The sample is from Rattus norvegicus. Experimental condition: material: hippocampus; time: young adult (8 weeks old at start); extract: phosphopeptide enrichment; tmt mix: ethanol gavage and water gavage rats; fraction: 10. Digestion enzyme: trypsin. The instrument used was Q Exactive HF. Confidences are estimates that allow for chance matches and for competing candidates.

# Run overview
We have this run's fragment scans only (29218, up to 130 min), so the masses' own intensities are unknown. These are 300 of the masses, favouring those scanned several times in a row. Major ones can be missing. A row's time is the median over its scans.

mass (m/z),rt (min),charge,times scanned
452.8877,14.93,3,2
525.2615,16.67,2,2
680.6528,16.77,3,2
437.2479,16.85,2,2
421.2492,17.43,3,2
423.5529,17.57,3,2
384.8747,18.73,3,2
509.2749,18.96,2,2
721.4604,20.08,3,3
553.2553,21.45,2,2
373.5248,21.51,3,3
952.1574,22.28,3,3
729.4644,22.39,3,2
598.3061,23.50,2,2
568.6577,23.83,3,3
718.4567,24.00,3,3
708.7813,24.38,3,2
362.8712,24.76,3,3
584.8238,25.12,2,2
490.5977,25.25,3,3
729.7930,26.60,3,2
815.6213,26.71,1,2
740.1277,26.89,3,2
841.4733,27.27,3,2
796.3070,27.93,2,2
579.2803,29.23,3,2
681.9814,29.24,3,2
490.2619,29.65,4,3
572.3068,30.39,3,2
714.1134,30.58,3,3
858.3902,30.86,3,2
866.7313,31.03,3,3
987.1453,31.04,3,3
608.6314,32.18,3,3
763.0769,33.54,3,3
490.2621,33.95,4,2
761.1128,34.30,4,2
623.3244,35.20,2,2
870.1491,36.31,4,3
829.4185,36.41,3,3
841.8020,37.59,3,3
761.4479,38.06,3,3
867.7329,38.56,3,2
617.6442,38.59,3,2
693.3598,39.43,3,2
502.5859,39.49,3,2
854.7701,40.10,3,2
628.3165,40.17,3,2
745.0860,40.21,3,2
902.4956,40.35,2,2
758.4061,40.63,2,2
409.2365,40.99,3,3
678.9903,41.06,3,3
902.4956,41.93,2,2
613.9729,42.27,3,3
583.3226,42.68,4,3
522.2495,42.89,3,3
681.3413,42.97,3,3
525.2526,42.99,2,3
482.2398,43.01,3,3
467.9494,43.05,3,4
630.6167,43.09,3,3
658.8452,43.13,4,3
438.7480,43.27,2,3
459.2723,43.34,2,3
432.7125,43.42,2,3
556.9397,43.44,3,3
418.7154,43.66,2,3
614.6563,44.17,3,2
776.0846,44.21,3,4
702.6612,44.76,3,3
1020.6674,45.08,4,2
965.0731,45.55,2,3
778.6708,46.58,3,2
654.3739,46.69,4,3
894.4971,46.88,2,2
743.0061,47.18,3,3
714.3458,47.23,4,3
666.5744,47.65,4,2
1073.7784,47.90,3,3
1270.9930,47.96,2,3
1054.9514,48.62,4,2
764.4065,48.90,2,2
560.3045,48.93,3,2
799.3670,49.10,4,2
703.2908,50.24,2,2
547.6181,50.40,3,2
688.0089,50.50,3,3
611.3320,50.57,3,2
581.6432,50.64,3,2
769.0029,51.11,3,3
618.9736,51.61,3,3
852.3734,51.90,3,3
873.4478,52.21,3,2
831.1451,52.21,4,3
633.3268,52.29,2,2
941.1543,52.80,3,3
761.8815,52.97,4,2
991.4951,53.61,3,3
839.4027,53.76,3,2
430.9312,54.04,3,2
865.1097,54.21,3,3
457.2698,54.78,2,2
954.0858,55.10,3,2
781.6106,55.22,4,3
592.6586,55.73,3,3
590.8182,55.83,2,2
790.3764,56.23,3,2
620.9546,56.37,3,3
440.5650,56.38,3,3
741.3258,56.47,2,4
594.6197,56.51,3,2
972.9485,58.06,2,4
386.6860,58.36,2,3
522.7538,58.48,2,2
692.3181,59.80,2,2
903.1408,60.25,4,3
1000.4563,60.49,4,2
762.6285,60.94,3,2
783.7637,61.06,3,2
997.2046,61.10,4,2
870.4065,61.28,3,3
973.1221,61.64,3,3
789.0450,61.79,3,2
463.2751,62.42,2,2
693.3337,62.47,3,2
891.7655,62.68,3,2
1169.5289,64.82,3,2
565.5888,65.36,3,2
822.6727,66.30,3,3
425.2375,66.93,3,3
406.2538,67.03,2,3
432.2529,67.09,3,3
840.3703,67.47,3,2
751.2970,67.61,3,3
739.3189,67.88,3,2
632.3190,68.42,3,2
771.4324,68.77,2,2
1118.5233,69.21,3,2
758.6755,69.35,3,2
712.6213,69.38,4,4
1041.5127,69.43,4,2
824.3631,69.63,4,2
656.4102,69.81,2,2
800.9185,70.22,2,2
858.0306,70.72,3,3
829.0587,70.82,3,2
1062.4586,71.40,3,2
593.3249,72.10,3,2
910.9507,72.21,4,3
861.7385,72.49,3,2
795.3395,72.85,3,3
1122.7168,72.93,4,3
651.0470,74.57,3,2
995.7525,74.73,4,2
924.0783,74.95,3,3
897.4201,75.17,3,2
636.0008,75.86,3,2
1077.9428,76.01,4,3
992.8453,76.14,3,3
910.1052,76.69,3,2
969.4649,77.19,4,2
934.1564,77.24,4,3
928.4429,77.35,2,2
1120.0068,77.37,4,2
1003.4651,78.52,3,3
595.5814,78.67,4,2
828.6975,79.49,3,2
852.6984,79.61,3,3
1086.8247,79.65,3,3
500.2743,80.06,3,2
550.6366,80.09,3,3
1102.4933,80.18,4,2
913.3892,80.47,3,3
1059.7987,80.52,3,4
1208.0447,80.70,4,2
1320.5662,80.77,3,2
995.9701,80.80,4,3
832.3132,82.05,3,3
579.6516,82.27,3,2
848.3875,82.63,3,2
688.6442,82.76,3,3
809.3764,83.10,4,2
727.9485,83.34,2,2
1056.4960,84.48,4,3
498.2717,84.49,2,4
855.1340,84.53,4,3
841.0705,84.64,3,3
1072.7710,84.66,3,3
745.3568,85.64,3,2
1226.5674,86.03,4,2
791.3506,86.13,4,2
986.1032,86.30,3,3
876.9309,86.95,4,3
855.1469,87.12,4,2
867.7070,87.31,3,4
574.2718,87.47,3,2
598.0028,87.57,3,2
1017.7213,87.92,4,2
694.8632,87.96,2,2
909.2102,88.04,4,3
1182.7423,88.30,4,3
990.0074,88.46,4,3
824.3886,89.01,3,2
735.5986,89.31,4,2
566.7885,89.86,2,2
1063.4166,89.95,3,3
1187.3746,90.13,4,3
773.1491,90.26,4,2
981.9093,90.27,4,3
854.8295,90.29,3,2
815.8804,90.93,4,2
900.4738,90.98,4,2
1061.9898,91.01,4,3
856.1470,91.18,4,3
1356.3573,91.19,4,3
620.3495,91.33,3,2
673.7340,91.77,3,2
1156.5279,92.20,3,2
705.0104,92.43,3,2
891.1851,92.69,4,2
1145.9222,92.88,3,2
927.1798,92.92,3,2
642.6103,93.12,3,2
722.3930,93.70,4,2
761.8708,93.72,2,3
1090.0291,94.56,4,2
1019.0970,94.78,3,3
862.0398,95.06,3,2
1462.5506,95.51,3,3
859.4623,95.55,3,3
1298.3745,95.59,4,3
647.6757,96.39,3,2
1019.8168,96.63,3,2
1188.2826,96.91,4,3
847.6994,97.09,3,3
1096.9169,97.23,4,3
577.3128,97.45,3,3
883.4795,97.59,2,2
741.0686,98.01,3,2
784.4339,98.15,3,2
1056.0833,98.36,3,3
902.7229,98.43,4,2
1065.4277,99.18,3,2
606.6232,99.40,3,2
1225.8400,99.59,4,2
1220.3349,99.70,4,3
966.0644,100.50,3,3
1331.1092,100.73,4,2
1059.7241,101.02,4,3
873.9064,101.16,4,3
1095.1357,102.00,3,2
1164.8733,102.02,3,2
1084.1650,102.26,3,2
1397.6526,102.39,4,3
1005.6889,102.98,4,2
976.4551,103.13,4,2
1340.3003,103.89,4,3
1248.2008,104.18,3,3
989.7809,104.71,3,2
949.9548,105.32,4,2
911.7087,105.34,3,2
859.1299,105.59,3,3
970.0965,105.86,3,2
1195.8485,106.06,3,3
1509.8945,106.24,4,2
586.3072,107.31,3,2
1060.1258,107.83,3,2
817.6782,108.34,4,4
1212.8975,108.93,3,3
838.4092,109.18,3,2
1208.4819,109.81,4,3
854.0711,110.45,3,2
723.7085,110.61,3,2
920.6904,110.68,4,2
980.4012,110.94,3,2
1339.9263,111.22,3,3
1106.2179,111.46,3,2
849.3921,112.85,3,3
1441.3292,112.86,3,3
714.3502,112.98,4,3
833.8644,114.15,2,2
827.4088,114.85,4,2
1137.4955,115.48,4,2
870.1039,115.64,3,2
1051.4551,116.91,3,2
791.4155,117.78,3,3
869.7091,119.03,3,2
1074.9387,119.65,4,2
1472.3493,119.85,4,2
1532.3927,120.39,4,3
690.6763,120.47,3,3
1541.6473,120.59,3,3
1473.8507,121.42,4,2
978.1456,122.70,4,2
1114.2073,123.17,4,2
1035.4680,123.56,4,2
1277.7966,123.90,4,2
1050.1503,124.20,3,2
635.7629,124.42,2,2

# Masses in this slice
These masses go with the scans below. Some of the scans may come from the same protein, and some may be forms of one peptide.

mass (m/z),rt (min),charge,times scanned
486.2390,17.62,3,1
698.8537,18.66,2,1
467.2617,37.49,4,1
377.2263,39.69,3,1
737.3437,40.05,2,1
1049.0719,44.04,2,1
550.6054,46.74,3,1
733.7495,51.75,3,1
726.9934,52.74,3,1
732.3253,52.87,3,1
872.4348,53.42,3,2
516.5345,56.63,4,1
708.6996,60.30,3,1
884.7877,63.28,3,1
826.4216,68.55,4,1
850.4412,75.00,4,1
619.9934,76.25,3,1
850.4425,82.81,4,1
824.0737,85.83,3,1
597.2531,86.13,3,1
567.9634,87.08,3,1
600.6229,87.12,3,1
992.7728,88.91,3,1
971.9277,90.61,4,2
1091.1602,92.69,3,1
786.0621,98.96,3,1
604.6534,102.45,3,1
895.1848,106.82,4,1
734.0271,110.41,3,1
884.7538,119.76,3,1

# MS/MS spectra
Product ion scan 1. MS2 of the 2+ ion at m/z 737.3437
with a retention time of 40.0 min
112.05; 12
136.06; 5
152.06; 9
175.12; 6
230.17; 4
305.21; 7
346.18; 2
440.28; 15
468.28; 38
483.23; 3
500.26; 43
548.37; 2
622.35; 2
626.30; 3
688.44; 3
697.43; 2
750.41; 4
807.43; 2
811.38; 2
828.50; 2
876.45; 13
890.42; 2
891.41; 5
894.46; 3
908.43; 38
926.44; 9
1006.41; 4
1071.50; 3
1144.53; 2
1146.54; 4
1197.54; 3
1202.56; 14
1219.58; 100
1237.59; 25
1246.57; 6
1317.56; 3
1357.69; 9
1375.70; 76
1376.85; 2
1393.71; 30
Fragment matches: 175.12 -> y1 +R; 346.18 -> y3 +GN; 500.26 -> y5 +PG; 1006.41 -> y10; 468.28 -> b1 +(+304.21)-Y; 622.35 -> b3 +PG; 750.41 -> b4 +Q; 807.43 -> b5 +G; 483.23 -> y5-NH3; 626.30 -> y7-H3PO4; 811.38 -> y9-H3PO4; 908.43 -> y10-H3PO4; 876.45 -> b6-H3PO4; 440.28 -> a1; 305.21 -> whole tag
Hits:
* (+304.21)-YPGQGS(+79.97)PGGNR, confident
Source protein: Major prion protein (Prnp, P13852)

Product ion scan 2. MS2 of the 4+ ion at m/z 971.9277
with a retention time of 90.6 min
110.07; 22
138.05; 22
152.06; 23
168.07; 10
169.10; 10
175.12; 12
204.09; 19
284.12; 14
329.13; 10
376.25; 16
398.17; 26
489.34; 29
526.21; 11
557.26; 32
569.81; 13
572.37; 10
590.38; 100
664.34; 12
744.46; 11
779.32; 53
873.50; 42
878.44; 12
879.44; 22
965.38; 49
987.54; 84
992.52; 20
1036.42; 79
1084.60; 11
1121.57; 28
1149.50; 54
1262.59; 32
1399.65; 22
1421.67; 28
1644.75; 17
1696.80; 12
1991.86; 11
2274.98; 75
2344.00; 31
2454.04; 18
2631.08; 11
Fragment matches: 175.12 -> y1 +R; 779.32 -> y6; 965.38 -> y8 +GE; 1036.42 -> y9 +A; 1149.50 -> y10 +I; 1262.59 -> y11 +L; 1399.65 -> y12 +H; 1644.75 -> y15 +GST; 1991.86 -> y18 +SME; 2274.98 -> y21 +PGE; 376.25 -> b1 +(+304.21)-A; 489.34 -> b2 +L; 590.38 -> b3 +T; 744.46 -> b5 +PG; 873.50 -> b6 +E; 987.54 -> b7 +N; 1084.60 -> b8 +P; 2344.00 -> y22-H3PO4; 572.37 -> b3-H2O; 169.10 -> internal-PA; 284.12 -> internal-PGE; 329.13 -> internal-PAC(+57.02); 398.17 -> internal-PGEN; 110.07 -> H immonium
Hits:
* (+304.21)-ALTPGENPAC(+57.02)QS(+79.97)PGESMEGSTHLIAGEPSC(+57.02)MER, confident
Source protein: Nuclear receptor subfamily 2 group C member 1 (Nr2c1, Q8VIJ4)

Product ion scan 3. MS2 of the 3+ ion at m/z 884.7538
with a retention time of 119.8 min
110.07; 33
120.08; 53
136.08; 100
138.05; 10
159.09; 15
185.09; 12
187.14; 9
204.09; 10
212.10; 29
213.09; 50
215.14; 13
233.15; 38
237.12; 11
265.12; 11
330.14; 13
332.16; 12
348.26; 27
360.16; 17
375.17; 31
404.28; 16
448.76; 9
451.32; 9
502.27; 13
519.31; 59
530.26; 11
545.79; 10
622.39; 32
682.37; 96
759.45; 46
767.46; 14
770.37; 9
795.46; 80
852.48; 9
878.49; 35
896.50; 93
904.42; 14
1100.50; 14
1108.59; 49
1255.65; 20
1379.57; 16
Fragment matches: 233.15 -> y2 +TL; 770.37 -> y6; 404.28 -> b1 +(+304.21)-V; 519.31 -> b2 +D; 682.37 -> b3 +Y; 795.46 -> b4 +L; 896.50 -> b5 +T; 1108.59 -> b7 +PD; 1255.65 -> b8 +F; 215.14 -> y2-H2O; 878.49 -> b5-H2O; 767.46 -> a4; 185.09 -> internal-PS; 212.10 -> internal-PN; 213.09 -> internal-PD; 237.12 -> internal-YT-CO; 265.12 -> internal-YT; 332.16 -> internal-FPS; 360.16 -> internal-PDF; 375.17 -> internal-YPN; 120.08 -> F immonium; 136.08 -> Y immonium
Hits:
* (+304.21)-VDYLTPDFPSLS(+79.97)YPNYYTL, possible
* (+304.21)-VDYLTPDFPS(+79.97)LSYPNYYTL, unlikely
* (+304.21)-VDYLTPDFPSLSY(+79.97)PNYYTL, unlikely
Same sequence; the site is what is uncertain.
Source protein: Glycerophosphocholine cholinephosphodiesterase ENPP6 (Enpp6, B0BND0)

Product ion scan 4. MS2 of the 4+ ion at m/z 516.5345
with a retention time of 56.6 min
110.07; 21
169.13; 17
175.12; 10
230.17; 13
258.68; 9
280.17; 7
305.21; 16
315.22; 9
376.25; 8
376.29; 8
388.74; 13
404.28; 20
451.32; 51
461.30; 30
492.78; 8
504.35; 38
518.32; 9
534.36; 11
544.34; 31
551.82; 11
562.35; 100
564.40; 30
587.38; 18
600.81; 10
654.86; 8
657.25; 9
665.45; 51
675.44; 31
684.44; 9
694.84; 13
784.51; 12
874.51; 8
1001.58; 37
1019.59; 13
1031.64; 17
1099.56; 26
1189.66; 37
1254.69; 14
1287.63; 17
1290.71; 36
Fragment matches: 451.32 -> y1 +K(+304.21); 1099.56 -> y6; 600.81 -> y7²⁺ +T; 1287.63 -> y8 +S; 694.84 -> y9²⁺ +T; 404.28 -> b1 +(+304.21)-V; 461.30 -> b2 +G; 562.35 -> b3 +T; 675.44 -> b4 +I; 1001.58 -> y6-H3PO4; 551.82 -> y7-H3PO4²⁺; 1189.66 -> y8-H3PO4; 1290.71 -> y9-H3PO4; 544.34 -> b3-H2O; 376.29 -> a1; 534.36 -> a3; 305.21 -> whole tag
Hits:
* (+304.21)-VGTITSTPNRNS(+79.97)K(+304.21), likely
* (+304.21)-VGTITST(+79.97)PNRNSK(+304.21), unlikely
Same sequence; the site is what is uncertain.
Source protein: Protein phosphatase 1H (Ppm1h, Q5M821)

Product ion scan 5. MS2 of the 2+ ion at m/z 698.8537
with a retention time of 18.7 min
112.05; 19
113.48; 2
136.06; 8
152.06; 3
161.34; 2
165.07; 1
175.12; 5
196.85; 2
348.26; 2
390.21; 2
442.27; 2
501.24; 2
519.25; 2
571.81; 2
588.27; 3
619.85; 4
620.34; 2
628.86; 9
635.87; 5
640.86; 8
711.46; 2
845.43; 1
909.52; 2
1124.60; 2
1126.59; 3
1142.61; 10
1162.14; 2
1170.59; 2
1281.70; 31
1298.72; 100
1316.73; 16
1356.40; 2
Fragment matches: 175.12 -> y1 +R; 390.21 -> y3 +SQ; 519.25 -> y4 +E; 442.27 -> b1 +(+304.21)-H; 711.46 -> b3 +LR; 501.24 -> y4-H2O; 588.27 -> y5-H3PO4; 909.52 -> b5-H3PO4
Hits:
* (+304.21)-HLRS(+79.97)ESQR, probable
Source protein: Guanine nucleotide-binding protein G(z) subunit alpha (Gnaz, P19627)

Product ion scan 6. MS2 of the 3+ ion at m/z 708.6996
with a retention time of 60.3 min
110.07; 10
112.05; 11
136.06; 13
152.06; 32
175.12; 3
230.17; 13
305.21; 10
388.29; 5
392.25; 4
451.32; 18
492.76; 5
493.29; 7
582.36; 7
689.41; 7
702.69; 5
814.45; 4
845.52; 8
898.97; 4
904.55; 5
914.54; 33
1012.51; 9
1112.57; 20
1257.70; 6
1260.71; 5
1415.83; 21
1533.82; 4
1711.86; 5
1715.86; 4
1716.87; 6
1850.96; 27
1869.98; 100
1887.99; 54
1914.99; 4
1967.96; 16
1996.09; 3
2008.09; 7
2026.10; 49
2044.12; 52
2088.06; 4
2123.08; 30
Fragment matches: 451.32 -> y1 +K(+304.21); 582.36 -> y2 +M; 814.45 -> y4 +TM; 1112.57 -> y8; 392.25 -> b1 +(+304.21)-S; 493.29 -> b2 +T; 689.41 -> b4 +PV; 845.52 -> b5 +R; 1012.51 -> b6 +S(+79.97); 1533.82 -> y12-H3PO4; 914.54 -> b6-H3PO4; 702.69 -> precursor-H2O³⁺; 305.21 -> whole tag
Hits:
* (+304.21)-STPVRS(+79.97)PGGSTMMK(+304.21), confident
Source protein: Paralemmin-1 (Palm, Q920Q0)

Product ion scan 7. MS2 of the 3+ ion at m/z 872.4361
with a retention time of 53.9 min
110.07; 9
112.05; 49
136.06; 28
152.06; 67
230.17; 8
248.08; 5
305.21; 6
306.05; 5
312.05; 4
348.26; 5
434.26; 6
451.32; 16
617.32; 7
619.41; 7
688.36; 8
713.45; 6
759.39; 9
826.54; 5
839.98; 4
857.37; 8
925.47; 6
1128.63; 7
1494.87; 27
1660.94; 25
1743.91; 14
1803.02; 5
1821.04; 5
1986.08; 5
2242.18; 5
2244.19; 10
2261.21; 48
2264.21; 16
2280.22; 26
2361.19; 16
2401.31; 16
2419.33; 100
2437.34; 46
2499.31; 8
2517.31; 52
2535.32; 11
Fragment matches: 451.32 -> y1 +K(+304.21); 619.41 -> y3 +PA; 1128.63 -> y8; 1494.87 -> y11 +PIR; 434.26 -> b1 +(+304.21)-E; 857.37 -> b5; 1660.94 -> y13-H3PO4; 1803.02 -> y15-H3PO4; 617.32 -> b3-H3PO4; 688.36 -> b4-H3PO4; 759.39 -> b5-H3PO4; 110.07 -> H immonium; 305.21 -> whole tag
Hits:
* (+304.21)-ENS(+79.97)AAPS(+79.97)PIRPHSTSPAK(+304.21), probable
Source protein: Paralemmin-1 (Palm, Q920Q0)

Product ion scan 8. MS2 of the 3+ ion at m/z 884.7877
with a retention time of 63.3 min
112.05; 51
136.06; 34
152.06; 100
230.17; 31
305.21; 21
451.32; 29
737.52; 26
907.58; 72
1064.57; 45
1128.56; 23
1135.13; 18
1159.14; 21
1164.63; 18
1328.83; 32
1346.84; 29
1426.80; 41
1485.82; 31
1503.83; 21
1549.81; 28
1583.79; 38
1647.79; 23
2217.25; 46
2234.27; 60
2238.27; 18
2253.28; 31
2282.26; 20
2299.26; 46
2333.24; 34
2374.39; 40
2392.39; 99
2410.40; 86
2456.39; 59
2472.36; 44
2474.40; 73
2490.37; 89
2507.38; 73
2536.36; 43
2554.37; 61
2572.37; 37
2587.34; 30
Fragment matches: 451.32 -> y1 +K(+304.21); 1128.56 -> y8; 1647.79 -> y12; 737.52 -> b1 +(+304.21)-K(+304.21); 1064.57 -> y8-CH4SO; 1549.81 -> y12-H3PO4; 1583.79 -> y12-CH4SO; 907.58 -> b3-H3PO4; 1426.80 -> b7-H3PO4; 305.21 -> whole tag
Hits:
* (+304.21)-K(+304.21)ST(+79.97)PVRS(+79.97)PGGSTMM(+15.99)K(+304.21), possible
* (+304.21)-K(+304.21)ST(+79.97)PVRS(+79.97)PGGSTM(+15.99)MK(+304.21), unlikely
Same sequence; the site is what is uncertain.
Source protein: Paralemmin-1 (Palm, Q920Q0), if the peptide is right

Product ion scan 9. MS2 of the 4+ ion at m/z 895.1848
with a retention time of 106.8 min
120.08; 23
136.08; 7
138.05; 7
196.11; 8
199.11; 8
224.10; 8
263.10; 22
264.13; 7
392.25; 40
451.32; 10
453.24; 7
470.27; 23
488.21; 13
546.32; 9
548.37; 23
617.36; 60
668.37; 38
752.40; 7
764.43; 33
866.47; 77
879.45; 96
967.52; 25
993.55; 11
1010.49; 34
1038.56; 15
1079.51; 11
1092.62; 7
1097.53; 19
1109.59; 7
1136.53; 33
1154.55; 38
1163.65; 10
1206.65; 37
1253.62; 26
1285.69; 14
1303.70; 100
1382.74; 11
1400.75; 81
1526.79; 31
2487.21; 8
Fragment matches: 470.27 -> y4; 668.37 -> y6 +PT; 866.47 -> y8 +PT; 967.52 -> y9 +T; 1038.56 -> y10 +A; 1109.59 -> y11 +A; 1206.65 -> y12 +P; 1303.70 -> y13 +P; 1400.75 -> y14 +P; 392.25 -> b1 +(+304.21)-S; 546.32 -> b3 +PG; 617.36 -> b4 +A; 764.43 -> b5 +F; 879.45 -> b6 +D; 1010.49 -> b7 +M; 1097.53 -> b8 +S; 1154.55 -> b9 +G; 1253.62 -> b10 +V; 453.24 -> y4-NH3; 1285.69 -> y13-H2O; 1382.74 -> y14-H2O; 1526.79 -> y16-H3PO4; 1079.51 -> b8-H2O; 1136.53 -> b9-H2O; 199.11 -> internal-TP; 263.10 -> internal-FD; 488.21 -> internal-PGAFD; 120.08 -> F immonium
Hits:
* (+304.21)-SPGAFDMSGVGGSLAESVGS(+79.97)PPPAATPTPTPPTR, probable
* (+304.21)-SPGAFDMSGVGGS(+79.97)LAESVGSPPPAATPTPTPPTR, unlikely
Same sequence; the site is what is uncertain.
Source protein: Epsin-1 (Epn1, O88339)

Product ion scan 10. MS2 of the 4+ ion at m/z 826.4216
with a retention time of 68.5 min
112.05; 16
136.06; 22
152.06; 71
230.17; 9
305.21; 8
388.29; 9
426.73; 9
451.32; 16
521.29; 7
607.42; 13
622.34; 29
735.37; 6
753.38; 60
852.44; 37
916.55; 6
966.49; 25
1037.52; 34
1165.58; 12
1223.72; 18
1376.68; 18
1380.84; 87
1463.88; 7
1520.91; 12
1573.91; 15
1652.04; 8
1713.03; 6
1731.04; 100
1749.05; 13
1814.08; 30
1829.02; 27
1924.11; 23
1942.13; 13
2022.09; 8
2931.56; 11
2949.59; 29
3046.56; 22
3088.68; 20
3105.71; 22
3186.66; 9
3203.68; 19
Fragment matches: 451.32 -> y1 +K(+304.21); 607.42 -> y2 +R; 1380.84 -> y6; 1829.02 -> y10; 521.29 -> b2 +(+304.21)-SE; 622.34 -> b3 +T; 753.38 -> b4 +M; 852.44 -> b5 +V; 966.49 -> b6 +N; 1037.52 -> b7 +A; 1165.58 -> b8 +Q; 1463.88 -> y7-H3PO4; 1520.91 -> y8-H3PO4; 1731.04 -> y10-H3PO4; 735.37 -> b4-H2O; 1376.68 -> b10-H3PO4; 305.21 -> whole tag
Hits:
* (+304.21)-SETMVNAQQT(+79.97)PLGT(+79.97)PK(+304.21)EN(+0.98)RK(+304.21), probable
Source protein: Paralemmin-1 (Palm, Q920Q0)

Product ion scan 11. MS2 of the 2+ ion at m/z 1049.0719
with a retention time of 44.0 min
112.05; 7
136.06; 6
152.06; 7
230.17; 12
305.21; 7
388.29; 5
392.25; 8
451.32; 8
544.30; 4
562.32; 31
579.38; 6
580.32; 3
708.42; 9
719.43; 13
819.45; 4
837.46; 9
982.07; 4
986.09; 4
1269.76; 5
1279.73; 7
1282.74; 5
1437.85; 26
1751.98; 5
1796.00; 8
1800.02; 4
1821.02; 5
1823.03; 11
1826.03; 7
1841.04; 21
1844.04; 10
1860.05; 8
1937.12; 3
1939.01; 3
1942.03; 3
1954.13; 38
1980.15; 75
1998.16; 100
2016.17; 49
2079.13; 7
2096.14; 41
Fragment matches: 451.32 -> y1 +K(+304.21); 579.38 -> y2 +Q; 708.42 -> y3 +E; 837.46 -> y4 +E; 1269.76 -> y5 +K(+304.21); 1437.85 -> y7 +PA; 719.43 -> y7²⁺; 392.25 -> b1 +(+304.21)-S; 819.45 -> y4-H2O; 562.32 -> b3-H3PO4; 305.21 -> whole tag
Hits:
* (+304.21)-STS(+79.97)PAK(+304.21)EEQK(+304.21), probable
Source protein: Paralemmin-1 (Palm, Q920Q0)

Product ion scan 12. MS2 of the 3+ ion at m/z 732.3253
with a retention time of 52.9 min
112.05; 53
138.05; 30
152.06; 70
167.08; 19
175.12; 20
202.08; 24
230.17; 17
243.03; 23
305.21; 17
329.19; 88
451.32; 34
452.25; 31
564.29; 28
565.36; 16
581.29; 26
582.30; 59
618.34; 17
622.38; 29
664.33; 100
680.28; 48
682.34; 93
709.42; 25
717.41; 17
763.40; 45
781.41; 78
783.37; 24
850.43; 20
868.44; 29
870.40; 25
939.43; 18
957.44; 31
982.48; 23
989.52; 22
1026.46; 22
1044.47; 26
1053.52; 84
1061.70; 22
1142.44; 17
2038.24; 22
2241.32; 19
Fragment matches: 175.12 -> y1 +R; 329.19 -> y3 +PG; 680.28 -> y6 +PSS(+79.97); 1142.44 -> y11; 452.25 -> b1 +(+304.21)-M(+15.99); 581.29 -> b2 +E; 682.34 -> b3 +T; 781.41 -> b4 +V; 868.44 -> b5 +S; 982.48 -> b6 +N; 1053.52 -> b7 +A; 582.30 -> y6-H3PO4; 783.37 -> y8-H3PO4; 870.40 -> y9-H3PO4; 957.44 -> y10-H3PO4; 1044.47 -> y11-H3PO4; 618.34 -> b3-CH4SO; 664.33 -> b3-H2O; 717.41 -> b4-CH4SO; 763.40 -> b4-H2O; 850.43 -> b5-H2O; 989.52 -> b7-CH4SO; 202.08 -> internal-SN; 305.21 -> whole tag
Hits:
* (+304.21)-M(+15.99)ETVSNASSSSNPSS(+79.97)PGR, probable
* (+304.21)-M(+15.99)ETVSNASSSSNPS(+79.97)SPGR, unlikely
Same sequence; the site is what is uncertain.
Source protein: Sister chromatid cohesion protein PDS5 homolog B (Pds5b, Q6TRW4)

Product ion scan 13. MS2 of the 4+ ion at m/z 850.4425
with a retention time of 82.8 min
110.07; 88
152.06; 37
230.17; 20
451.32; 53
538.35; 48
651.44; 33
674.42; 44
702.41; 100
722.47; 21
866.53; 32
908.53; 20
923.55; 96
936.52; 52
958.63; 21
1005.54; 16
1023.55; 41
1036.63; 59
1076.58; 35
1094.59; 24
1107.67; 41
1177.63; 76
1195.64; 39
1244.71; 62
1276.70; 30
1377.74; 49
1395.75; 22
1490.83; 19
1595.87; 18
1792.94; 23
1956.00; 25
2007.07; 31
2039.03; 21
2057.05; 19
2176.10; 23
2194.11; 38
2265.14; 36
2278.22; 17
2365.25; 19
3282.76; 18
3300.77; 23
Fragment matches: 451.32 -> y1 +K(+304.21); 538.35 -> y2 +S; 651.44 -> y3 +L; 722.47 -> y4 +A; 866.53 -> y6 +GS; 923.55 -> y7 +G; 1036.63 -> y8 +L; 1107.67 -> y9 +A; 1792.94 -> y16; 2007.07 -> y18 +TL; 2278.22 -> y21 +ATV; 2365.25 -> y22 +S; 702.41 -> b4-H3PO4; 936.52 -> b6-H3PO4; 1023.55 -> b7-H3PO4; 1094.59 -> b8-H3PO4; 1195.64 -> b9-H3PO4; 1395.75 -> b11-H3PO4; 1595.87 -> b13-H3PO4; 1956.00 -> b17-H3PO4; 2057.05 -> b18-H3PO4; 2194.11 -> b19-H3PO4; 2265.14 -> b20-H3PO4; 110.07 -> H immonium
Hits:
* (+304.21)-S(+79.97)QSLPHSATVTLSGTSDTHALGGSALSK(+304.21), possible
* (+304.21)-SQS(+79.97)LPHSATVTLSGTSDTHALGGSALSK(+304.21), possible
Same sequence; the site is what is uncertain.
Source protein: TBC1 domain family, member 22a (Tbc1d22a, A0A8I5ZPV1)

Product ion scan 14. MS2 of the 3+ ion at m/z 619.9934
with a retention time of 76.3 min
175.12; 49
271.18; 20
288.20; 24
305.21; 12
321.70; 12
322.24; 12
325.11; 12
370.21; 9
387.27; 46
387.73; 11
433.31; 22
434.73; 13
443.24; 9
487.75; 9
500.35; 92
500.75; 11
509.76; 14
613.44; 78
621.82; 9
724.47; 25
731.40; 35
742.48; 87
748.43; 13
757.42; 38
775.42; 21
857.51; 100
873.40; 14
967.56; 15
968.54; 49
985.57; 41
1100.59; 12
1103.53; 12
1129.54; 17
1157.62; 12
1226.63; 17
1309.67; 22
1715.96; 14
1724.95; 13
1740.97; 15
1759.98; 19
Fragment matches: no assignments
Hits: not identified

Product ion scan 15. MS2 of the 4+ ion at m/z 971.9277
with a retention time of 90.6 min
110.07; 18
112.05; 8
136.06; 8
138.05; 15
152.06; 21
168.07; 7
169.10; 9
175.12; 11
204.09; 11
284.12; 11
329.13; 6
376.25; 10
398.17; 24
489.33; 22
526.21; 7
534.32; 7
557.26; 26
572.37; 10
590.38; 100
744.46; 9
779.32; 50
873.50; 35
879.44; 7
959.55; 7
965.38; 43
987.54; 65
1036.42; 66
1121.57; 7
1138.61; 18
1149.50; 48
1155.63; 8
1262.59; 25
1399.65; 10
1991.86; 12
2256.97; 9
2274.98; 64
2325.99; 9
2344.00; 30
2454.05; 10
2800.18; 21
The same precursor as scan 2 and at about the same time. Shared peaks include that scan's y6, y8, y9, y10, y11, y12, y18 and y21.
Fragment matches: 175.12 -> y1 +R; 779.32 -> y6; 965.38 -> y8 +GE; 1036.42 -> y9 +A; 1149.50 -> y10 +I; 1262.59 -> y11 +L; 1399.65 -> y12 +H; 1991.86 -> y18; 2274.98 -> y21 +PGE; 376.25 -> b1 +(+304.21)-A; 489.33 -> b2 +L; 590.38 -> b3 +T; 744.46 -> b5 +PG; 873.50 -> b6 +E; 987.54 -> b7 +N; 1155.63 -> b9 +PA; 2256.97 -> y21-H2O; 2344.00 -> y22-H3PO4; 2800.18 -> y26-H3PO4; 572.37 -> b3-H2O; 1138.61 -> b9-NH3; 959.55 -> a7; 169.10 -> internal-PA; 284.12 -> internal-PGE; 329.13 -> internal-PAC(+57.02); 398.17 -> internal-PGEN; 110.07 -> H immonium
Hits:
* (+304.21)-ALTPGENPAC(+57.02)QS(+79.97)PGESMEGSTHLIAGEPSC(+57.02)MER, confident
Source protein: Nuclear receptor subfamily 2 group C member 1 (Nr2c1, Q8VIJ4)

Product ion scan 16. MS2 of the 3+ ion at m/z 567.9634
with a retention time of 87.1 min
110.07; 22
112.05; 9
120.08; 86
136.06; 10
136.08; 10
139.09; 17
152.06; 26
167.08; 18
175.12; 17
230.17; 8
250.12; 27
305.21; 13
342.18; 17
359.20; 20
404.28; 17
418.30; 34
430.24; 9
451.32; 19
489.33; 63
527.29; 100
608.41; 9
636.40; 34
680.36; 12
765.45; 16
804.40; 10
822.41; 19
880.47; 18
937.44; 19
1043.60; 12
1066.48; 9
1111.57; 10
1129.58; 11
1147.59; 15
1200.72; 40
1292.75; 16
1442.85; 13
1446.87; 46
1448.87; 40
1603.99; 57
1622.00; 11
Fragment matches: 175.12 -> y1 +R; 359.20 -> y3 +PS; 430.24 -> y4 +A; 527.29 -> y5 +P; 822.41 -> y8 +ES(-18.01)P; 937.44 -> y9 +D; 1066.48 -> y10 +E; 418.30 -> b1 +(+304.21)-L; 489.33 -> b2 +A; 636.40 -> b3 +F; 765.45 -> b4 +E; 880.47 -> b5 +D; 342.18 -> y3-NH3; 804.40 -> y8-H2O; 608.41 -> a3; 139.09 -> internal-S(-18.01)P-CO; 167.08 -> internal-S(-18.01)P; 120.08 -> F immonium; 305.21 -> whole tag
Hits:
* (+304.21)-LAFEDES(-18.01)PPAPSR, likely
* (+304.21)-LAFEDE(-18.01)SPPAPSR, unlikely
Same sequence; the site is what is uncertain.
Source protein: Glutamate receptor ionotropic, NMDA 2D (Grin2d, Q62645)

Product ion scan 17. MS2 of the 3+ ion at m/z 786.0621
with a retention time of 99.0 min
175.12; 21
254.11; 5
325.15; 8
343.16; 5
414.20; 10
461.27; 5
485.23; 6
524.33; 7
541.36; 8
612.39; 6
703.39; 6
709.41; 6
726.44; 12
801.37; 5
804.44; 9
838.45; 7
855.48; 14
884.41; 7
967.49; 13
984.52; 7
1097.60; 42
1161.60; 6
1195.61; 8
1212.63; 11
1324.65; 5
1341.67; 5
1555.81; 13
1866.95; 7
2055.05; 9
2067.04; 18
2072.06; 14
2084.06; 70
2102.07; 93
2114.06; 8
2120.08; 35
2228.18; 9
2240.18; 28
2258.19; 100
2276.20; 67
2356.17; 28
Fragment matches: 175.12 -> y1 +R; 541.36 -> y4 +PLR; 612.39 -> y5 +A; 726.44 -> y6 +N; 855.48 -> y7 +E; 984.52 -> y8 +E; 1097.60 -> y9 +I; 1212.63 -> y10 +D; 1341.67 -> y11 +E; 1555.81 -> y13 +TL; 801.37 -> b4; 524.33 -> y4-NH3; 709.41 -> y6-NH3; 838.45 -> y7-NH3; 967.49 -> y8-NH3; 1195.61 -> y10-NH3; 1324.65 -> y11-NH3; 1866.95 -> y16-H3PO4; 461.27 -> b2-H3PO4; 703.39 -> b4-H3PO4; 804.44 -> b5-H3PO4; 884.41 -> b5-H2O; 1161.60 -> b8-H3PO4; 2356.17 -> precursor
Hits:
* (+304.21)-SS(+79.97)LETLEDIEENAPLRR, possible
* (+304.21)-S(+79.97)SLETLEDIEENAPLRR, possible
Same sequence; the site is what is uncertain.
Source protein: Cdk5 and Abl enzyme substrate 1 (Cables1, A0A8I6AIM6)

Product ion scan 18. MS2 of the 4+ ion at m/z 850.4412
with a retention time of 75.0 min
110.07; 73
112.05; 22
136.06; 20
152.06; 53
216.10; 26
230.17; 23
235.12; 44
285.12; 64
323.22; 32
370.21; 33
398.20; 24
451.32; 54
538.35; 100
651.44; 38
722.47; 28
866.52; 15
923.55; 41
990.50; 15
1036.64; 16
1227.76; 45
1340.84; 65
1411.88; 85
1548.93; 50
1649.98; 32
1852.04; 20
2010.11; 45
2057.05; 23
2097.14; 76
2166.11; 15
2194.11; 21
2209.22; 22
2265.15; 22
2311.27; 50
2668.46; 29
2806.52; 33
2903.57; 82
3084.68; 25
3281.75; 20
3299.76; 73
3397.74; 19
Fragment matches: 451.32 -> y1 +K(+304.21); 538.35 -> y2 +S; 651.44 -> y3 +L; 722.47 -> y4 +A; 866.52 -> y6 +GS; 923.55 -> y7 +G; 1036.64 -> y8 +L; 2057.05 -> b18-H3PO4; 2194.11 -> b19-H3PO4; 2265.15 -> b20-H3PO4; 216.10 -> internal-GSA; 110.07 -> H immonium
Hits:
* (+304.21)-SQS(+79.97)LPHSATVTLSGTSDTHALGGSALSK(+304.21), possible
* (+304.21)-S(+79.97)QSLPHSATVTLSGTSDTHALGGSALSK(+304.21), unlikely
* (+304.21)-SQSLPHS(+79.97)ATVTLSGTSDTHALGGSALSK(+304.21), unlikely
Same sequence; the site is what is uncertain.
Source protein: TBC1 domain family, member 22a (Tbc1d22a, A0A8I5ZPV1), if the peptide is right

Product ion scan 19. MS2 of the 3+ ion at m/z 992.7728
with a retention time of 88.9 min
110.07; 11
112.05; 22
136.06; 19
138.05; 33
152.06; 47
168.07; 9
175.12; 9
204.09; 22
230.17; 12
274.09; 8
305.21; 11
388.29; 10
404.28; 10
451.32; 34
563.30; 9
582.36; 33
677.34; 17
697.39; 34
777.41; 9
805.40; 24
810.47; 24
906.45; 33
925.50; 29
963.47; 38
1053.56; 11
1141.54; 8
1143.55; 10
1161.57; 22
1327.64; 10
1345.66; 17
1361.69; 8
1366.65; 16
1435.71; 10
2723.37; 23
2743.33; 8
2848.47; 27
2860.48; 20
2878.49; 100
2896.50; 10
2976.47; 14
Fragment matches: 451.32 -> y1 +K(+304.21); 582.36 -> y2 +M; 697.39 -> y3 +D; 810.47 -> y4 +L; 925.50 -> y5 +D; 1053.56 -> y6 +Q; 563.30 -> b2 +(+304.21)-EE; 677.34 -> b3 +N; 805.40 -> b4 +Q; 906.45 -> b5 +T; 963.47 -> b6 +G; 1161.57 -> b8 +PT; 1435.71 -> y10-H3PO4; 1143.55 -> b8-H2O; 1345.66 -> b10-H3PO4; 777.41 -> a4; 305.21 -> whole tag
Hits:
* (+304.21)-EENQTGPTTT(+79.97)PS(+79.97)DTQDLDMK(+304.21), likely
* (+304.21)-EENQTGPTTT(+79.97)PSDT(+79.97)QDLDMK(+304.21), unlikely
* (+304.21)-EENQTGPTT(+79.97)TPS(+79.97)DTQDLDMK(+304.21), unlikely
Same sequence; the site is what is uncertain.
Source protein: Paralemmin-1 (Palm, Q920Q0)

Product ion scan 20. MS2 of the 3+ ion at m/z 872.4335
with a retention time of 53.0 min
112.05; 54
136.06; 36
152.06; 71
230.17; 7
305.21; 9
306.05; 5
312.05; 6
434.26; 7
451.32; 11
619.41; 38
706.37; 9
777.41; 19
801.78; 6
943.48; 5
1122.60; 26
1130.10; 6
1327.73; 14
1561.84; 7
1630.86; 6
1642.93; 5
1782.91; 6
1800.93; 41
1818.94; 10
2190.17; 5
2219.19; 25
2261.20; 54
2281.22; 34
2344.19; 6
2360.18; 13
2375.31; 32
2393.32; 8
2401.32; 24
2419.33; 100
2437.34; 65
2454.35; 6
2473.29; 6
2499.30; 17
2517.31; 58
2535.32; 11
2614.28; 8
Same precursor as scan 7. A modification may sit on another residue here, which would move the fragments between the two sites. Shared peaks include that scan's b1, y1 and y3.
Fragment matches: 451.32 -> y1 +K(+304.21); 619.41 -> y3 +PA; 434.26 -> b1 +(+304.21)-E; 706.37 -> b4 +NSA; 777.41 -> b5 +A; 1327.73 -> b10; 1561.84 -> b12 +PH; 943.48 -> b7-H2O; 1630.86 -> b13-H3PO4; 305.21 -> whole tag
Hits:
* (+304.21)-ENSAAPSPIRPHS(+79.97)TS(+79.97)PAK(+304.21), likely
* (+304.21)-ENSAAPSPIRPHST(+79.97)S(+79.97)PAK(+304.21), unlikely
* (+304.21)-ENSAAPSPIRPHS(+79.97)T(+79.97)SPAK(+304.21), unlikely
Same sequence; the site is what is uncertain.
Source protein: Paralemmin-1 (Palm, Q920Q0)

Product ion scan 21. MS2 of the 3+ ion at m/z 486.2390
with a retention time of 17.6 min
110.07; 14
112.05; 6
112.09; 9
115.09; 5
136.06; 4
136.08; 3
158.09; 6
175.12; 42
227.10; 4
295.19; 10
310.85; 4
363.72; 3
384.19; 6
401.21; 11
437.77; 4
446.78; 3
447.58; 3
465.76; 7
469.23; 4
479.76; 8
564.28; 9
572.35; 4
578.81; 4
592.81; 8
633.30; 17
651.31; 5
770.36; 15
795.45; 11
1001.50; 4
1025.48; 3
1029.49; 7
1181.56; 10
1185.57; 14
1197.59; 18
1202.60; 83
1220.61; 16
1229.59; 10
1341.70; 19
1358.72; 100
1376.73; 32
Fragment matches: 175.12 -> y1 +R; 401.21 -> y3 +PE; 564.28 -> y4 +Y; 295.19 -> b2²⁺ +(+304.21)-QR; 363.72 -> b3²⁺ +H; 158.09 -> y1-NH3; 384.19 -> y3-NH3; 633.30 -> y5-H3PO4; 770.36 -> y6-H3PO4; 572.35 -> b2-NH3; 795.45 -> b4-H3PO4; 479.76 -> b5-H3PO4²⁺; 592.81 -> b7-H3PO4²⁺; 110.07 -> H immonium; 112.09 -> R-NH3 immonium; 136.08 -> Y immonium
Hits:
* (+304.21)-QRHS(+79.97)YPER, confident
Source protein: GTPase activating protein and VPS9 domains 1 (Gapvd1, A0A8I5Y674)

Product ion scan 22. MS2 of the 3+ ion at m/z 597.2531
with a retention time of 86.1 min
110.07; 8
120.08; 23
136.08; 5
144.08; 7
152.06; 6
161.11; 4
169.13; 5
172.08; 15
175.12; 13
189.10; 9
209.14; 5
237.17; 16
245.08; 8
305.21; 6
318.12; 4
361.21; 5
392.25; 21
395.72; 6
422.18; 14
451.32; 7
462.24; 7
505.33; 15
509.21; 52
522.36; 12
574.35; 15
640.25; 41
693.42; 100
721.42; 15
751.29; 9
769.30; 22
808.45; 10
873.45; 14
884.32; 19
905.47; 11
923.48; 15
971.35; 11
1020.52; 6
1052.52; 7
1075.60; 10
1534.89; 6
Fragment matches: 175.12 -> y1 +R; 422.18 -> y3 +SC(+57.02); 509.21 -> y4 +S; 640.25 -> y5 +M; 769.30 -> y6 +E; 884.32 -> y7 +D; 971.35 -> y8 +S; 392.25 -> b1 +(+304.21)-S; 505.33 -> b2 +L; 318.12 -> y2-NH3; 751.29 -> y6-H2O; 574.35 -> b3-H3PO4; 721.42 -> b4-H3PO4; 808.45 -> b5-H3PO4; 923.48 -> b6-H3PO4; 1052.52 -> b7-H3PO4; 245.08 -> internal-DE; 120.08 -> F immonium; 305.21 -> whole tag
Hits:
* (+304.21)-SLS(+79.97)FSDEMSSC(+57.02)R, confident
Source protein: Similar to RIKEN cDNA A930008G19 (Predicted), isoform CRA_b (Fam53b, A6HWZ9)

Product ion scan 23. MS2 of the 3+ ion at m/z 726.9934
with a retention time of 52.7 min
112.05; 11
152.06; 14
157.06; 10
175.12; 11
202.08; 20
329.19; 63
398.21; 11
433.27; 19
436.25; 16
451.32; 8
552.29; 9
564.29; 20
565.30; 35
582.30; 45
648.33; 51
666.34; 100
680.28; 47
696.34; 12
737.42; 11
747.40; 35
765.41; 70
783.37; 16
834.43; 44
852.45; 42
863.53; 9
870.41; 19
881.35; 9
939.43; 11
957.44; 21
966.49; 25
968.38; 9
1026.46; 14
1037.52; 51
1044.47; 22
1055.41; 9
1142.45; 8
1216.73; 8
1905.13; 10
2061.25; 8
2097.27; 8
Compared with scan 12, the neutral mass is about 16.00 Da lighter. The peaks in common include that scan's y1, y3, y6 and y11. Shifted by that mass: that scan's b1 to 436.25, b2 to 565.30, b3 to 666.34, b4 to 765.41, b5 to 852.45.
Fragment matches: 175.12 -> y1 +R; 329.19 -> y3 +PG; 680.28 -> y6 +PSS(+79.97); 881.35 -> y8 +SN; 968.38 -> y9 +S; 1055.41 -> y10 +S; 1142.45 -> y11 +S; 436.25 -> b1 +(+304.21)-M; 565.30 -> b2 +E; 666.34 -> b3 +T; 765.41 -> b4 +V; 852.45 -> b5 +S; 966.49 -> b6 +N; 1037.52 -> b7 +A; 398.21 -> y4-H3PO4; 582.30 -> y6-H3PO4; 696.34 -> y7-H3PO4; 783.37 -> y8-H3PO4; 870.41 -> y9-H3PO4; 957.44 -> y10-H3PO4; 1044.47 -> y11-H3PO4; 648.33 -> b3-H2O; 747.40 -> b4-H2O; 834.43 -> b5-H2O; 737.42 -> a4; 202.08 -> internal-SN
Hits:
* (+304.21)-METVSNASSSSNPSS(+79.97)PGR, confident
Source protein: Sister chromatid cohesion protein PDS5 homolog B (Pds5b, Q6TRW4)

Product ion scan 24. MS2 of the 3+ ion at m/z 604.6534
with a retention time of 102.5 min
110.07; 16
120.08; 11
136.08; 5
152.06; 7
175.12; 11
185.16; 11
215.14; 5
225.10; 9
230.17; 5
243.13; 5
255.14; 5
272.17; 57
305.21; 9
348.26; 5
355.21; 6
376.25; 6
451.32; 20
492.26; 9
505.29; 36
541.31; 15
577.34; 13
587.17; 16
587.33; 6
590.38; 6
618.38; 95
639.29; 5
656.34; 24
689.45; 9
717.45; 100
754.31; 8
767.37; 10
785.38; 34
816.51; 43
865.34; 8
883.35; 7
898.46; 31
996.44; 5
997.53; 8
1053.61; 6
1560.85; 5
Fragment matches: 175.12 -> y1 +R; 272.17 -> y2 +P; 639.29 -> y5 +SVT(+79.97); 754.31 -> y6 +D; 883.35 -> y7 +E; 996.44 -> y8 +I; 376.25 -> b1 +(+304.21)-A; 505.29 -> b2 +E; 618.38 -> b3 +L; 717.45 -> b4 +V; 816.51 -> b5 +V; 255.14 -> y2-NH3; 355.21 -> y3-H3PO4; 541.31 -> y5-H3PO4; 656.34 -> y6-H3PO4; 785.38 -> y7-H3PO4; 865.34 -> y7-H2O; 898.46 -> y8-H3PO4; 997.53 -> y9-H3PO4; 348.26 -> a1; 590.38 -> a3; 689.45 -> a4; 215.14 -> internal-EL-CO; 243.13 -> internal-EL; 305.21 -> whole tag
Hits:
* (+304.21)-AELVVIEDSVT(+79.97)PR, probable
Source protein: Paralemmin-1 (Palm, Q920Q0)

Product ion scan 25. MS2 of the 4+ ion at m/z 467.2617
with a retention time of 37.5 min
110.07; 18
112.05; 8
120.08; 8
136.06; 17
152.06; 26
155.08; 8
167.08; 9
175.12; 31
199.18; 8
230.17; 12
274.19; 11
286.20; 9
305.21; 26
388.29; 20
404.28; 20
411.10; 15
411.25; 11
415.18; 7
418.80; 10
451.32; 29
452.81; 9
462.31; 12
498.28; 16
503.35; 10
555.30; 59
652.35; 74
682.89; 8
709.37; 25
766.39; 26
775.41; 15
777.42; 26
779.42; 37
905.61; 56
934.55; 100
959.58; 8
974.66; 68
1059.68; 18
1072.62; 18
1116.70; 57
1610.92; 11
Fragment matches: 175.12 -> y1 +R; 274.19 -> y2 +V; 411.25 -> y3 +H; 498.28 -> y4 +S; 555.30 -> y5 +G; 652.35 -> y6 +P; 709.37 -> y7 +G; 766.39 -> y8 +G; 404.28 -> b1 +(+304.21)-V; 418.80 -> b2²⁺ +K(+304.21); 682.89 -> y11-H3PO4²⁺; 905.61 -> b3-H3PO4; 1059.68 -> b5-H3PO4; 1116.70 -> b6-H3PO4; 155.08 -> internal-PG; 110.07 -> H immonium; 305.21 -> whole tag
Hits:
* (+304.21)-VK(+304.21)S(+79.97)PGGPGSHVR, confident
Source protein: Tripartite motif-containing protein 3 (Trim3, O70277)

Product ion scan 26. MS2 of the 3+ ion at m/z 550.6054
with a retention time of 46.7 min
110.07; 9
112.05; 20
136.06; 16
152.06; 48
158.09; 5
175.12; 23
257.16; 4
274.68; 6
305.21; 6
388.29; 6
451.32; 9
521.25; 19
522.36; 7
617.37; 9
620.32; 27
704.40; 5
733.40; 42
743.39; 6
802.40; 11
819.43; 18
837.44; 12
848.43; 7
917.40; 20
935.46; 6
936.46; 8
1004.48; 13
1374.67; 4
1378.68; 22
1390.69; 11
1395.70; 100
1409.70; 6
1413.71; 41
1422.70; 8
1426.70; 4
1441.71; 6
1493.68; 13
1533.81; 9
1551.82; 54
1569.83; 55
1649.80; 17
Fragment matches: 175.12 -> y1 +R; 521.25 -> y4 +SC(+57.02)V; 620.32 -> y5 +V; 733.40 -> y6 +I; 848.43 -> y7 +D; 935.46 -> y8 +S; 274.68 -> b2²⁺ +(+304.21)-SR; 917.40 -> b5 +S(+79.97)SD; 158.09 -> y1-NH3; 257.16 -> y2-NH3; 1004.48 -> y9-H3PO4; 617.37 -> b3-H3PO4; 704.40 -> b4-H3PO4; 819.43 -> b5-H3PO4; 1649.80 -> precursor; 305.21 -> whole tag
Hits:
* (+304.21)-SRS(+79.97)SDIVSC(+57.02)VR, probable
Source protein: GTPase activating protein and VPS9 domains 1 (Gapvd1, A0A8I5Y674)

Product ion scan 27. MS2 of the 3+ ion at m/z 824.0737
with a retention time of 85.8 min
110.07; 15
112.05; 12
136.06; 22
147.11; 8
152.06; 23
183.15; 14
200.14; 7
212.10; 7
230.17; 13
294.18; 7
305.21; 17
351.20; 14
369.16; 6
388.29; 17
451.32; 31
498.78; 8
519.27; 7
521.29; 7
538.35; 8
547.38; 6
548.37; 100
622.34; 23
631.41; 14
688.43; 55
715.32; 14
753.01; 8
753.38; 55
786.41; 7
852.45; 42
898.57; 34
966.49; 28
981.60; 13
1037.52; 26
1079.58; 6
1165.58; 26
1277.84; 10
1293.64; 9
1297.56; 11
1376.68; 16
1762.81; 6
Against scan 10, this peptide measures about 832.46 Da lighter. Shared peaks include scan 10's b2, b3, b4, b5, b6, b7, b8 and y1. Moved by the same mass: that scan's y6 to 548.37 (y2 here).
Fragment matches: 451.32 -> y1 +K(+304.21); 548.37 -> y2 +P; 786.41 -> y4 +GT(+79.97); 498.78 -> y6²⁺ +PL; 521.29 -> b2 +(+304.21)-SE; 622.34 -> b3 +T; 753.38 -> b4 +M; 852.45 -> b5 +V; 966.49 -> b6 +N; 1037.52 -> b7 +A; 1165.58 -> b8 +Q; 1293.64 -> b9 +Q; 631.41 -> y3-H3PO4; 688.43 -> y4-H3PO4; 898.57 -> y6-H3PO4; 1079.58 -> y7-H3PO4; 1376.68 -> b10-H3PO4; 305.21 -> whole tag
Hits:
* (+304.21)-SETMVNAQQT(+79.97)PLGT(+79.97)PK(+304.21), confident
Source protein: Paralemmin-1 (Palm, Q920Q0)

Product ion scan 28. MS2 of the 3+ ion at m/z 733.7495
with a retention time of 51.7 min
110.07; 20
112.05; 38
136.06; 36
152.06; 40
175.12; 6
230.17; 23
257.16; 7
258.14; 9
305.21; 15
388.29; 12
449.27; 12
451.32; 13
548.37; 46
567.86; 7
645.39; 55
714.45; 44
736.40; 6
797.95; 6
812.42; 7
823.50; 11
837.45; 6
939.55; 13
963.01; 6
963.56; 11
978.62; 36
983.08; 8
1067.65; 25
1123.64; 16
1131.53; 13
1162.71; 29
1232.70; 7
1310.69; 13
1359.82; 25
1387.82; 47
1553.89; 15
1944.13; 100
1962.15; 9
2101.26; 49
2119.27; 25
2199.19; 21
Fragment matches: 451.32 -> y1 +K(+304.21); 548.37 -> y2 +P; 812.42 -> y4 +PS(+79.97); 449.27 -> b2 +(+304.21)-GS; 978.62 -> b4 +PK(+304.21); 1162.71 -> b6 +PS; 1387.82 -> b8 +PQ; 714.45 -> y4-H3PO4; 939.55 -> y6-H3PO4; 1123.64 -> y8-H3PO4; 1553.89 -> b10-H3PO4; 1359.82 -> a8; 305.21 -> whole tag
Hits:
* (+304.21)-GSPK(+304.21)PSPQPS(+79.97)PK(+304.21), confident
Source protein: Leiomodin-1 (Lmod1, A0A0G2K0D3)

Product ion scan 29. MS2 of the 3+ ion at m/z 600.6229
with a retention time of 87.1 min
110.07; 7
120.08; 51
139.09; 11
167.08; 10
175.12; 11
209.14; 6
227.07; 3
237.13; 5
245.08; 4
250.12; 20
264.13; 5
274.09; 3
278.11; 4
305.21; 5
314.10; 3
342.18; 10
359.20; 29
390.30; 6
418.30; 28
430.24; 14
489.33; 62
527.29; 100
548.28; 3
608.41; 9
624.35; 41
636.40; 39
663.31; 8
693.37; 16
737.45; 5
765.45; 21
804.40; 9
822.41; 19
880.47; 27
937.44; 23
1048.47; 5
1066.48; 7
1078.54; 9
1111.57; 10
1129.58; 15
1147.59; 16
Fragment matches: 175.12 -> y1 +R; 359.20 -> y3 +PS; 430.24 -> y4 +A; 527.29 -> y5 +P; 624.35 -> y6 +P; 418.30 -> b1 +(+304.21)-L; 489.33 -> b2 +A; 636.40 -> b3 +F; 765.45 -> b4 +E; 880.47 -> b5 +D; 342.18 -> y3-NH3; 693.37 -> y7-H3PO4; 822.41 -> y8-H3PO4; 937.44 -> y9-H3PO4; 1066.48 -> y10-H3PO4; 1078.54 -> b7-H3PO4; 390.30 -> a1; 608.41 -> a3; 737.45 -> a4; 227.07 -> internal-ED-H2O; 245.08 -> internal-ED; 120.08 -> F immonium; 305.21 -> whole tag
Hits:
* (+304.21)-LAFEDES(+79.97)PPAPSR, confident
Source protein: Glutamate receptor ionotropic, NMDA 2D (Grin2d, Q62645)

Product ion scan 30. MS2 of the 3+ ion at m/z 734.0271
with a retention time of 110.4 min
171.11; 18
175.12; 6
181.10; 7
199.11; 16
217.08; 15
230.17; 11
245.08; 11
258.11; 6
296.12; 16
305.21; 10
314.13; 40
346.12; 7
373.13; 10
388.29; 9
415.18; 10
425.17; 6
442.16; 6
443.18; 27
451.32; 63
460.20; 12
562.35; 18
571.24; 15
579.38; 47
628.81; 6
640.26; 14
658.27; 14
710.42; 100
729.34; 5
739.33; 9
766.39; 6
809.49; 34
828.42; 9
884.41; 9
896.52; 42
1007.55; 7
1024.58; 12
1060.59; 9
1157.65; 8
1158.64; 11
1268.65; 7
Fragment matches: 175.12 -> y1 +R; 828.42 -> y7; 884.41 -> b5-H2O; 305.21 -> whole tag
Hits:
* (+304.21)-SS(+79.97)LETLEDIEENAPLR, unlikely
* (+304.21)-S(+79.97)SLETLEDIEENAPLR, unlikely
Same sequence; the site is what is uncertain.
Source protein: Cdk5 and Abl enzyme substrate 1 (Cables1, A0A8I6AIM6), if the peptide is right

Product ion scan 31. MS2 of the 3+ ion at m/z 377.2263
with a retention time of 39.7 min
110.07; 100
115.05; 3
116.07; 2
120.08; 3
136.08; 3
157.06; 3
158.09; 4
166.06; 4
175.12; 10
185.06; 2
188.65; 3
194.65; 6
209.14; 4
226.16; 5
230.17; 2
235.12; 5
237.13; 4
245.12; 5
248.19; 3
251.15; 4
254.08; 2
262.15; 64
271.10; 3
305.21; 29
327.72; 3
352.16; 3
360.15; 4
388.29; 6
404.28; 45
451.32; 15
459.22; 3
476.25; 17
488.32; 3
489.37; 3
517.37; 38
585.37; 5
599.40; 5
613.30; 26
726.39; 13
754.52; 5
Fragment matches: 175.12 -> y1 +R; 262.15 -> y2 +S; 476.25 -> y4 +VD; 613.30 -> y5 +H; 726.39 -> y6 +L; 404.28 -> b1 +(+304.21)-V; 517.37 -> b2 +L; 327.72 -> b3²⁺ +H; 158.09 -> y1-NH3; 245.12 -> y2-NH3; 360.15 -> y3-NH3; 459.22 -> y4-NH3; 489.37 -> a2; 209.14 -> internal-HV-CO; 237.13 -> internal-HV; 251.15 -> internal-LH; 352.16 -> internal-HVD; 110.07 -> H immonium; 305.21 -> whole tag
Hits:
* (+304.21)-VLHVDSR, confident
Source protein: Rab proteins geranylgeranyltransferase component A 1 (Chm, P37727)

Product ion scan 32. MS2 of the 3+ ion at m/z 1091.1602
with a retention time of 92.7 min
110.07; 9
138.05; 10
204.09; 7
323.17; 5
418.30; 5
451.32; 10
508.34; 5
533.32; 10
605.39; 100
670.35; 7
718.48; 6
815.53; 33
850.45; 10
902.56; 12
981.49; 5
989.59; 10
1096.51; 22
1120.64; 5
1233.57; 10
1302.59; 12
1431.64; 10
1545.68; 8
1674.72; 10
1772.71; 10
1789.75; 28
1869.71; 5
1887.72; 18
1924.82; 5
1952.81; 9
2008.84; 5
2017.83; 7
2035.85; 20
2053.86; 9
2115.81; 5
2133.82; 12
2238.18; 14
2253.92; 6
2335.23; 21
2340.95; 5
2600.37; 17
Fragment matches: 451.32 -> y1 +K(+304.21); 508.34 -> y2 +G; 605.39 -> y3 +P; 718.48 -> y4 +L; 815.53 -> y5 +P; 902.56 -> y6 +S; 989.59 -> y7 +S; 1120.64 -> y8 +M; 418.30 -> b1 +(+304.21)-L; 533.32 -> b2 +D; 850.45 -> b5 +STE; 981.49 -> b6 +M; 1096.51 -> b7 +D; 1233.57 -> b8 +H; 1772.71 -> b12; 1887.72 -> b13 +D; 1302.59 -> b9-H3PO4; 1431.64 -> b10-H3PO4; 1545.68 -> b11-H3PO4; 1674.72 -> b12-H3PO4; 1789.75 -> b13-H3PO4; 1869.71 -> b13-H2O; 1952.81 -> b14-H3PO4; 2053.86 -> b15-H3PO4; 2133.82 -> b15-H2O; 110.07 -> H immonium
Hits:
* (+304.21)-LDSTEMDHS(+79.97)ENEDYTMSSPLPGK(+304.21), confident
Source protein: Sister chromatid cohesion protein PDS5 homolog B (Pds5b, Q6TRW4)

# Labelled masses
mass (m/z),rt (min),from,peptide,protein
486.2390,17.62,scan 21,(+304.21)-QRHS(+79.97)YPER,Gapvd1
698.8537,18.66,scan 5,(+304.21)-HLRS(+79.97)ESQR,Gnaz
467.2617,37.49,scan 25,(+304.21)-VK(+304.21)S(+79.97)PGGPGSHVR,Trim3
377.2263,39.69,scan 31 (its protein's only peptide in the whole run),(+304.21)-VLHVDSR,Chm (rests on one peptide)
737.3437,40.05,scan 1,(+304.21)-YPGQGS(+79.97)PGGNR,Prnp
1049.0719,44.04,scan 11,(+304.21)-STS(+79.97)PAK(+304.21)EEQK(+304.21),Palm
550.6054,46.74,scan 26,(+304.21)-SRS(+79.97)SDIVSC(+57.02)VR,Gapvd1
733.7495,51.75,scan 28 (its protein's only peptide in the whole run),(+304.21)-GSPK(+304.21)PSPQPS(+79.97)PK(+304.21),Lmod1 (rests on one peptide)
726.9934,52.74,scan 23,(+304.21)-METVSNASSSSNPSS(+79.97)PGR,Pds5b
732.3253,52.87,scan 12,(+304.21)-M(+15.99)ETVSNASSSSNPSS(+79.97)PGR (site uncertain),Pds5b
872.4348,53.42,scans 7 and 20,(+304.21)-ENS(+79.97)AAPS(+79.97)PIRPHSTSPAK(+304.21),Palm
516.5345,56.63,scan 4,(+304.21)-VGTITSTPNRNS(+79.97)K(+304.21) (site uncertain),Ppm1h
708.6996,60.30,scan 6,(+304.21)-STPVRS(+79.97)PGGSTMMK(+304.21),Palm
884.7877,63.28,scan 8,(+304.21)-K(+304.21)ST(+79.97)PVRS(+79.97)PGGSTMM(+15.99)K(+304.21) (only a guess),"Palm, if the peptide is right"
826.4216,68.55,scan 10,(+304.21)-SETMVNAQQT(+79.97)PLGT(+79.97)PK(+304.21)EN(+0.98)RK(+304.21),Palm
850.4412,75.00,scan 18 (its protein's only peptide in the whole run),(+304.21)-SQS(+79.97)LPHSATVTLSGTSDTHALGGSALSK(+304.21) (uncertain),"Tbc1d22a, if the peptide is right (rests on one peptide)"
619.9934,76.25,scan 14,unassigned,-
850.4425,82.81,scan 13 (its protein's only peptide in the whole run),(+304.21)-S(+79.97)QSLPHSATVTLSGTSDTHALGGSALSK(+304.21) (site uncertain),Tbc1d22a (rests on one peptide)
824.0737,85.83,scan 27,(+304.21)-SETMVNAQQT(+79.97)PLGT(+79.97)PK(+304.21),Palm
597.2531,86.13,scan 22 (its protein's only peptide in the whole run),(+304.21)-SLS(+79.97)FSDEMSSC(+57.02)R,Fam53b (rests on one peptide)
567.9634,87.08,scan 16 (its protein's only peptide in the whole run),(+304.21)-LAFEDES(-18.01)PPAPSR (site uncertain),Grin2d (rests on one peptide)
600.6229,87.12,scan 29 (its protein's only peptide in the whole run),(+304.21)-LAFEDES(+79.97)PPAPSR,Grin2d (rests on one peptide)
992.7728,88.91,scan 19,(+304.21)-EENQTGPTTT(+79.97)PS(+79.97)DTQDLDMK(+304.21) (site uncertain),Palm
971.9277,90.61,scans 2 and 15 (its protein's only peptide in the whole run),(+304.21)-ALTPGENPAC(+57.02)QS(+79.97)PGESMEGSTHLIAGEPSC(+57.02)MER,Nr2c1 (rests on one peptide)
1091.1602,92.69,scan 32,(+304.21)-LDSTEMDHS(+79.97)ENEDYTMSSPLPGK(+304.21),Pds5b
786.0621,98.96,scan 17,(+304.21)-SS(+79.97)LETLEDIEENAPLRR (site uncertain),Cables1
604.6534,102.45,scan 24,(+304.21)-AELVVIEDSVT(+79.97)PR,Palm
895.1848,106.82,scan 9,(+304.21)-SPGAFDMSGVGGSLAESVGS(+79.97)PPPAATPTPTPPTR (site uncertain),Epn1
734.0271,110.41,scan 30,(+304.21)-SS(+79.97)LETLEDIEENAPLR (only a guess),"Cables1, if the peptide is right"
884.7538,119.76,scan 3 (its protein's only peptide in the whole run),(+304.21)-VDYLTPDFPSLS(+79.97)YPNYYTL (site uncertain),Enpp6 (rests on one peptide)

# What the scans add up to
- Scans 6, 7, 10, 11, 19, 20, 24 and 27: 7 peptides of Paralemmin-1 (Palm, Q920Q0). These scans cover residues 110-165, 325-337 and 354-373 of its 383 residues. Scan 8 may belong here too.
- Scans 12, 23 and 32: 2 peptides of Sister chromatid cohesion protein PDS5 homolog B (Pds5b, Q6TRW4). These scans cover residues 1152-1169 and 1174-1196 of its 1447 residues.
- Scans 21 and 26: 2 peptides of GTPase activating protein and VPS9 domains 1 (Gapvd1, A0A8I5Y674). These scans cover residues 916-923 and 927-937 of its 1457 residues.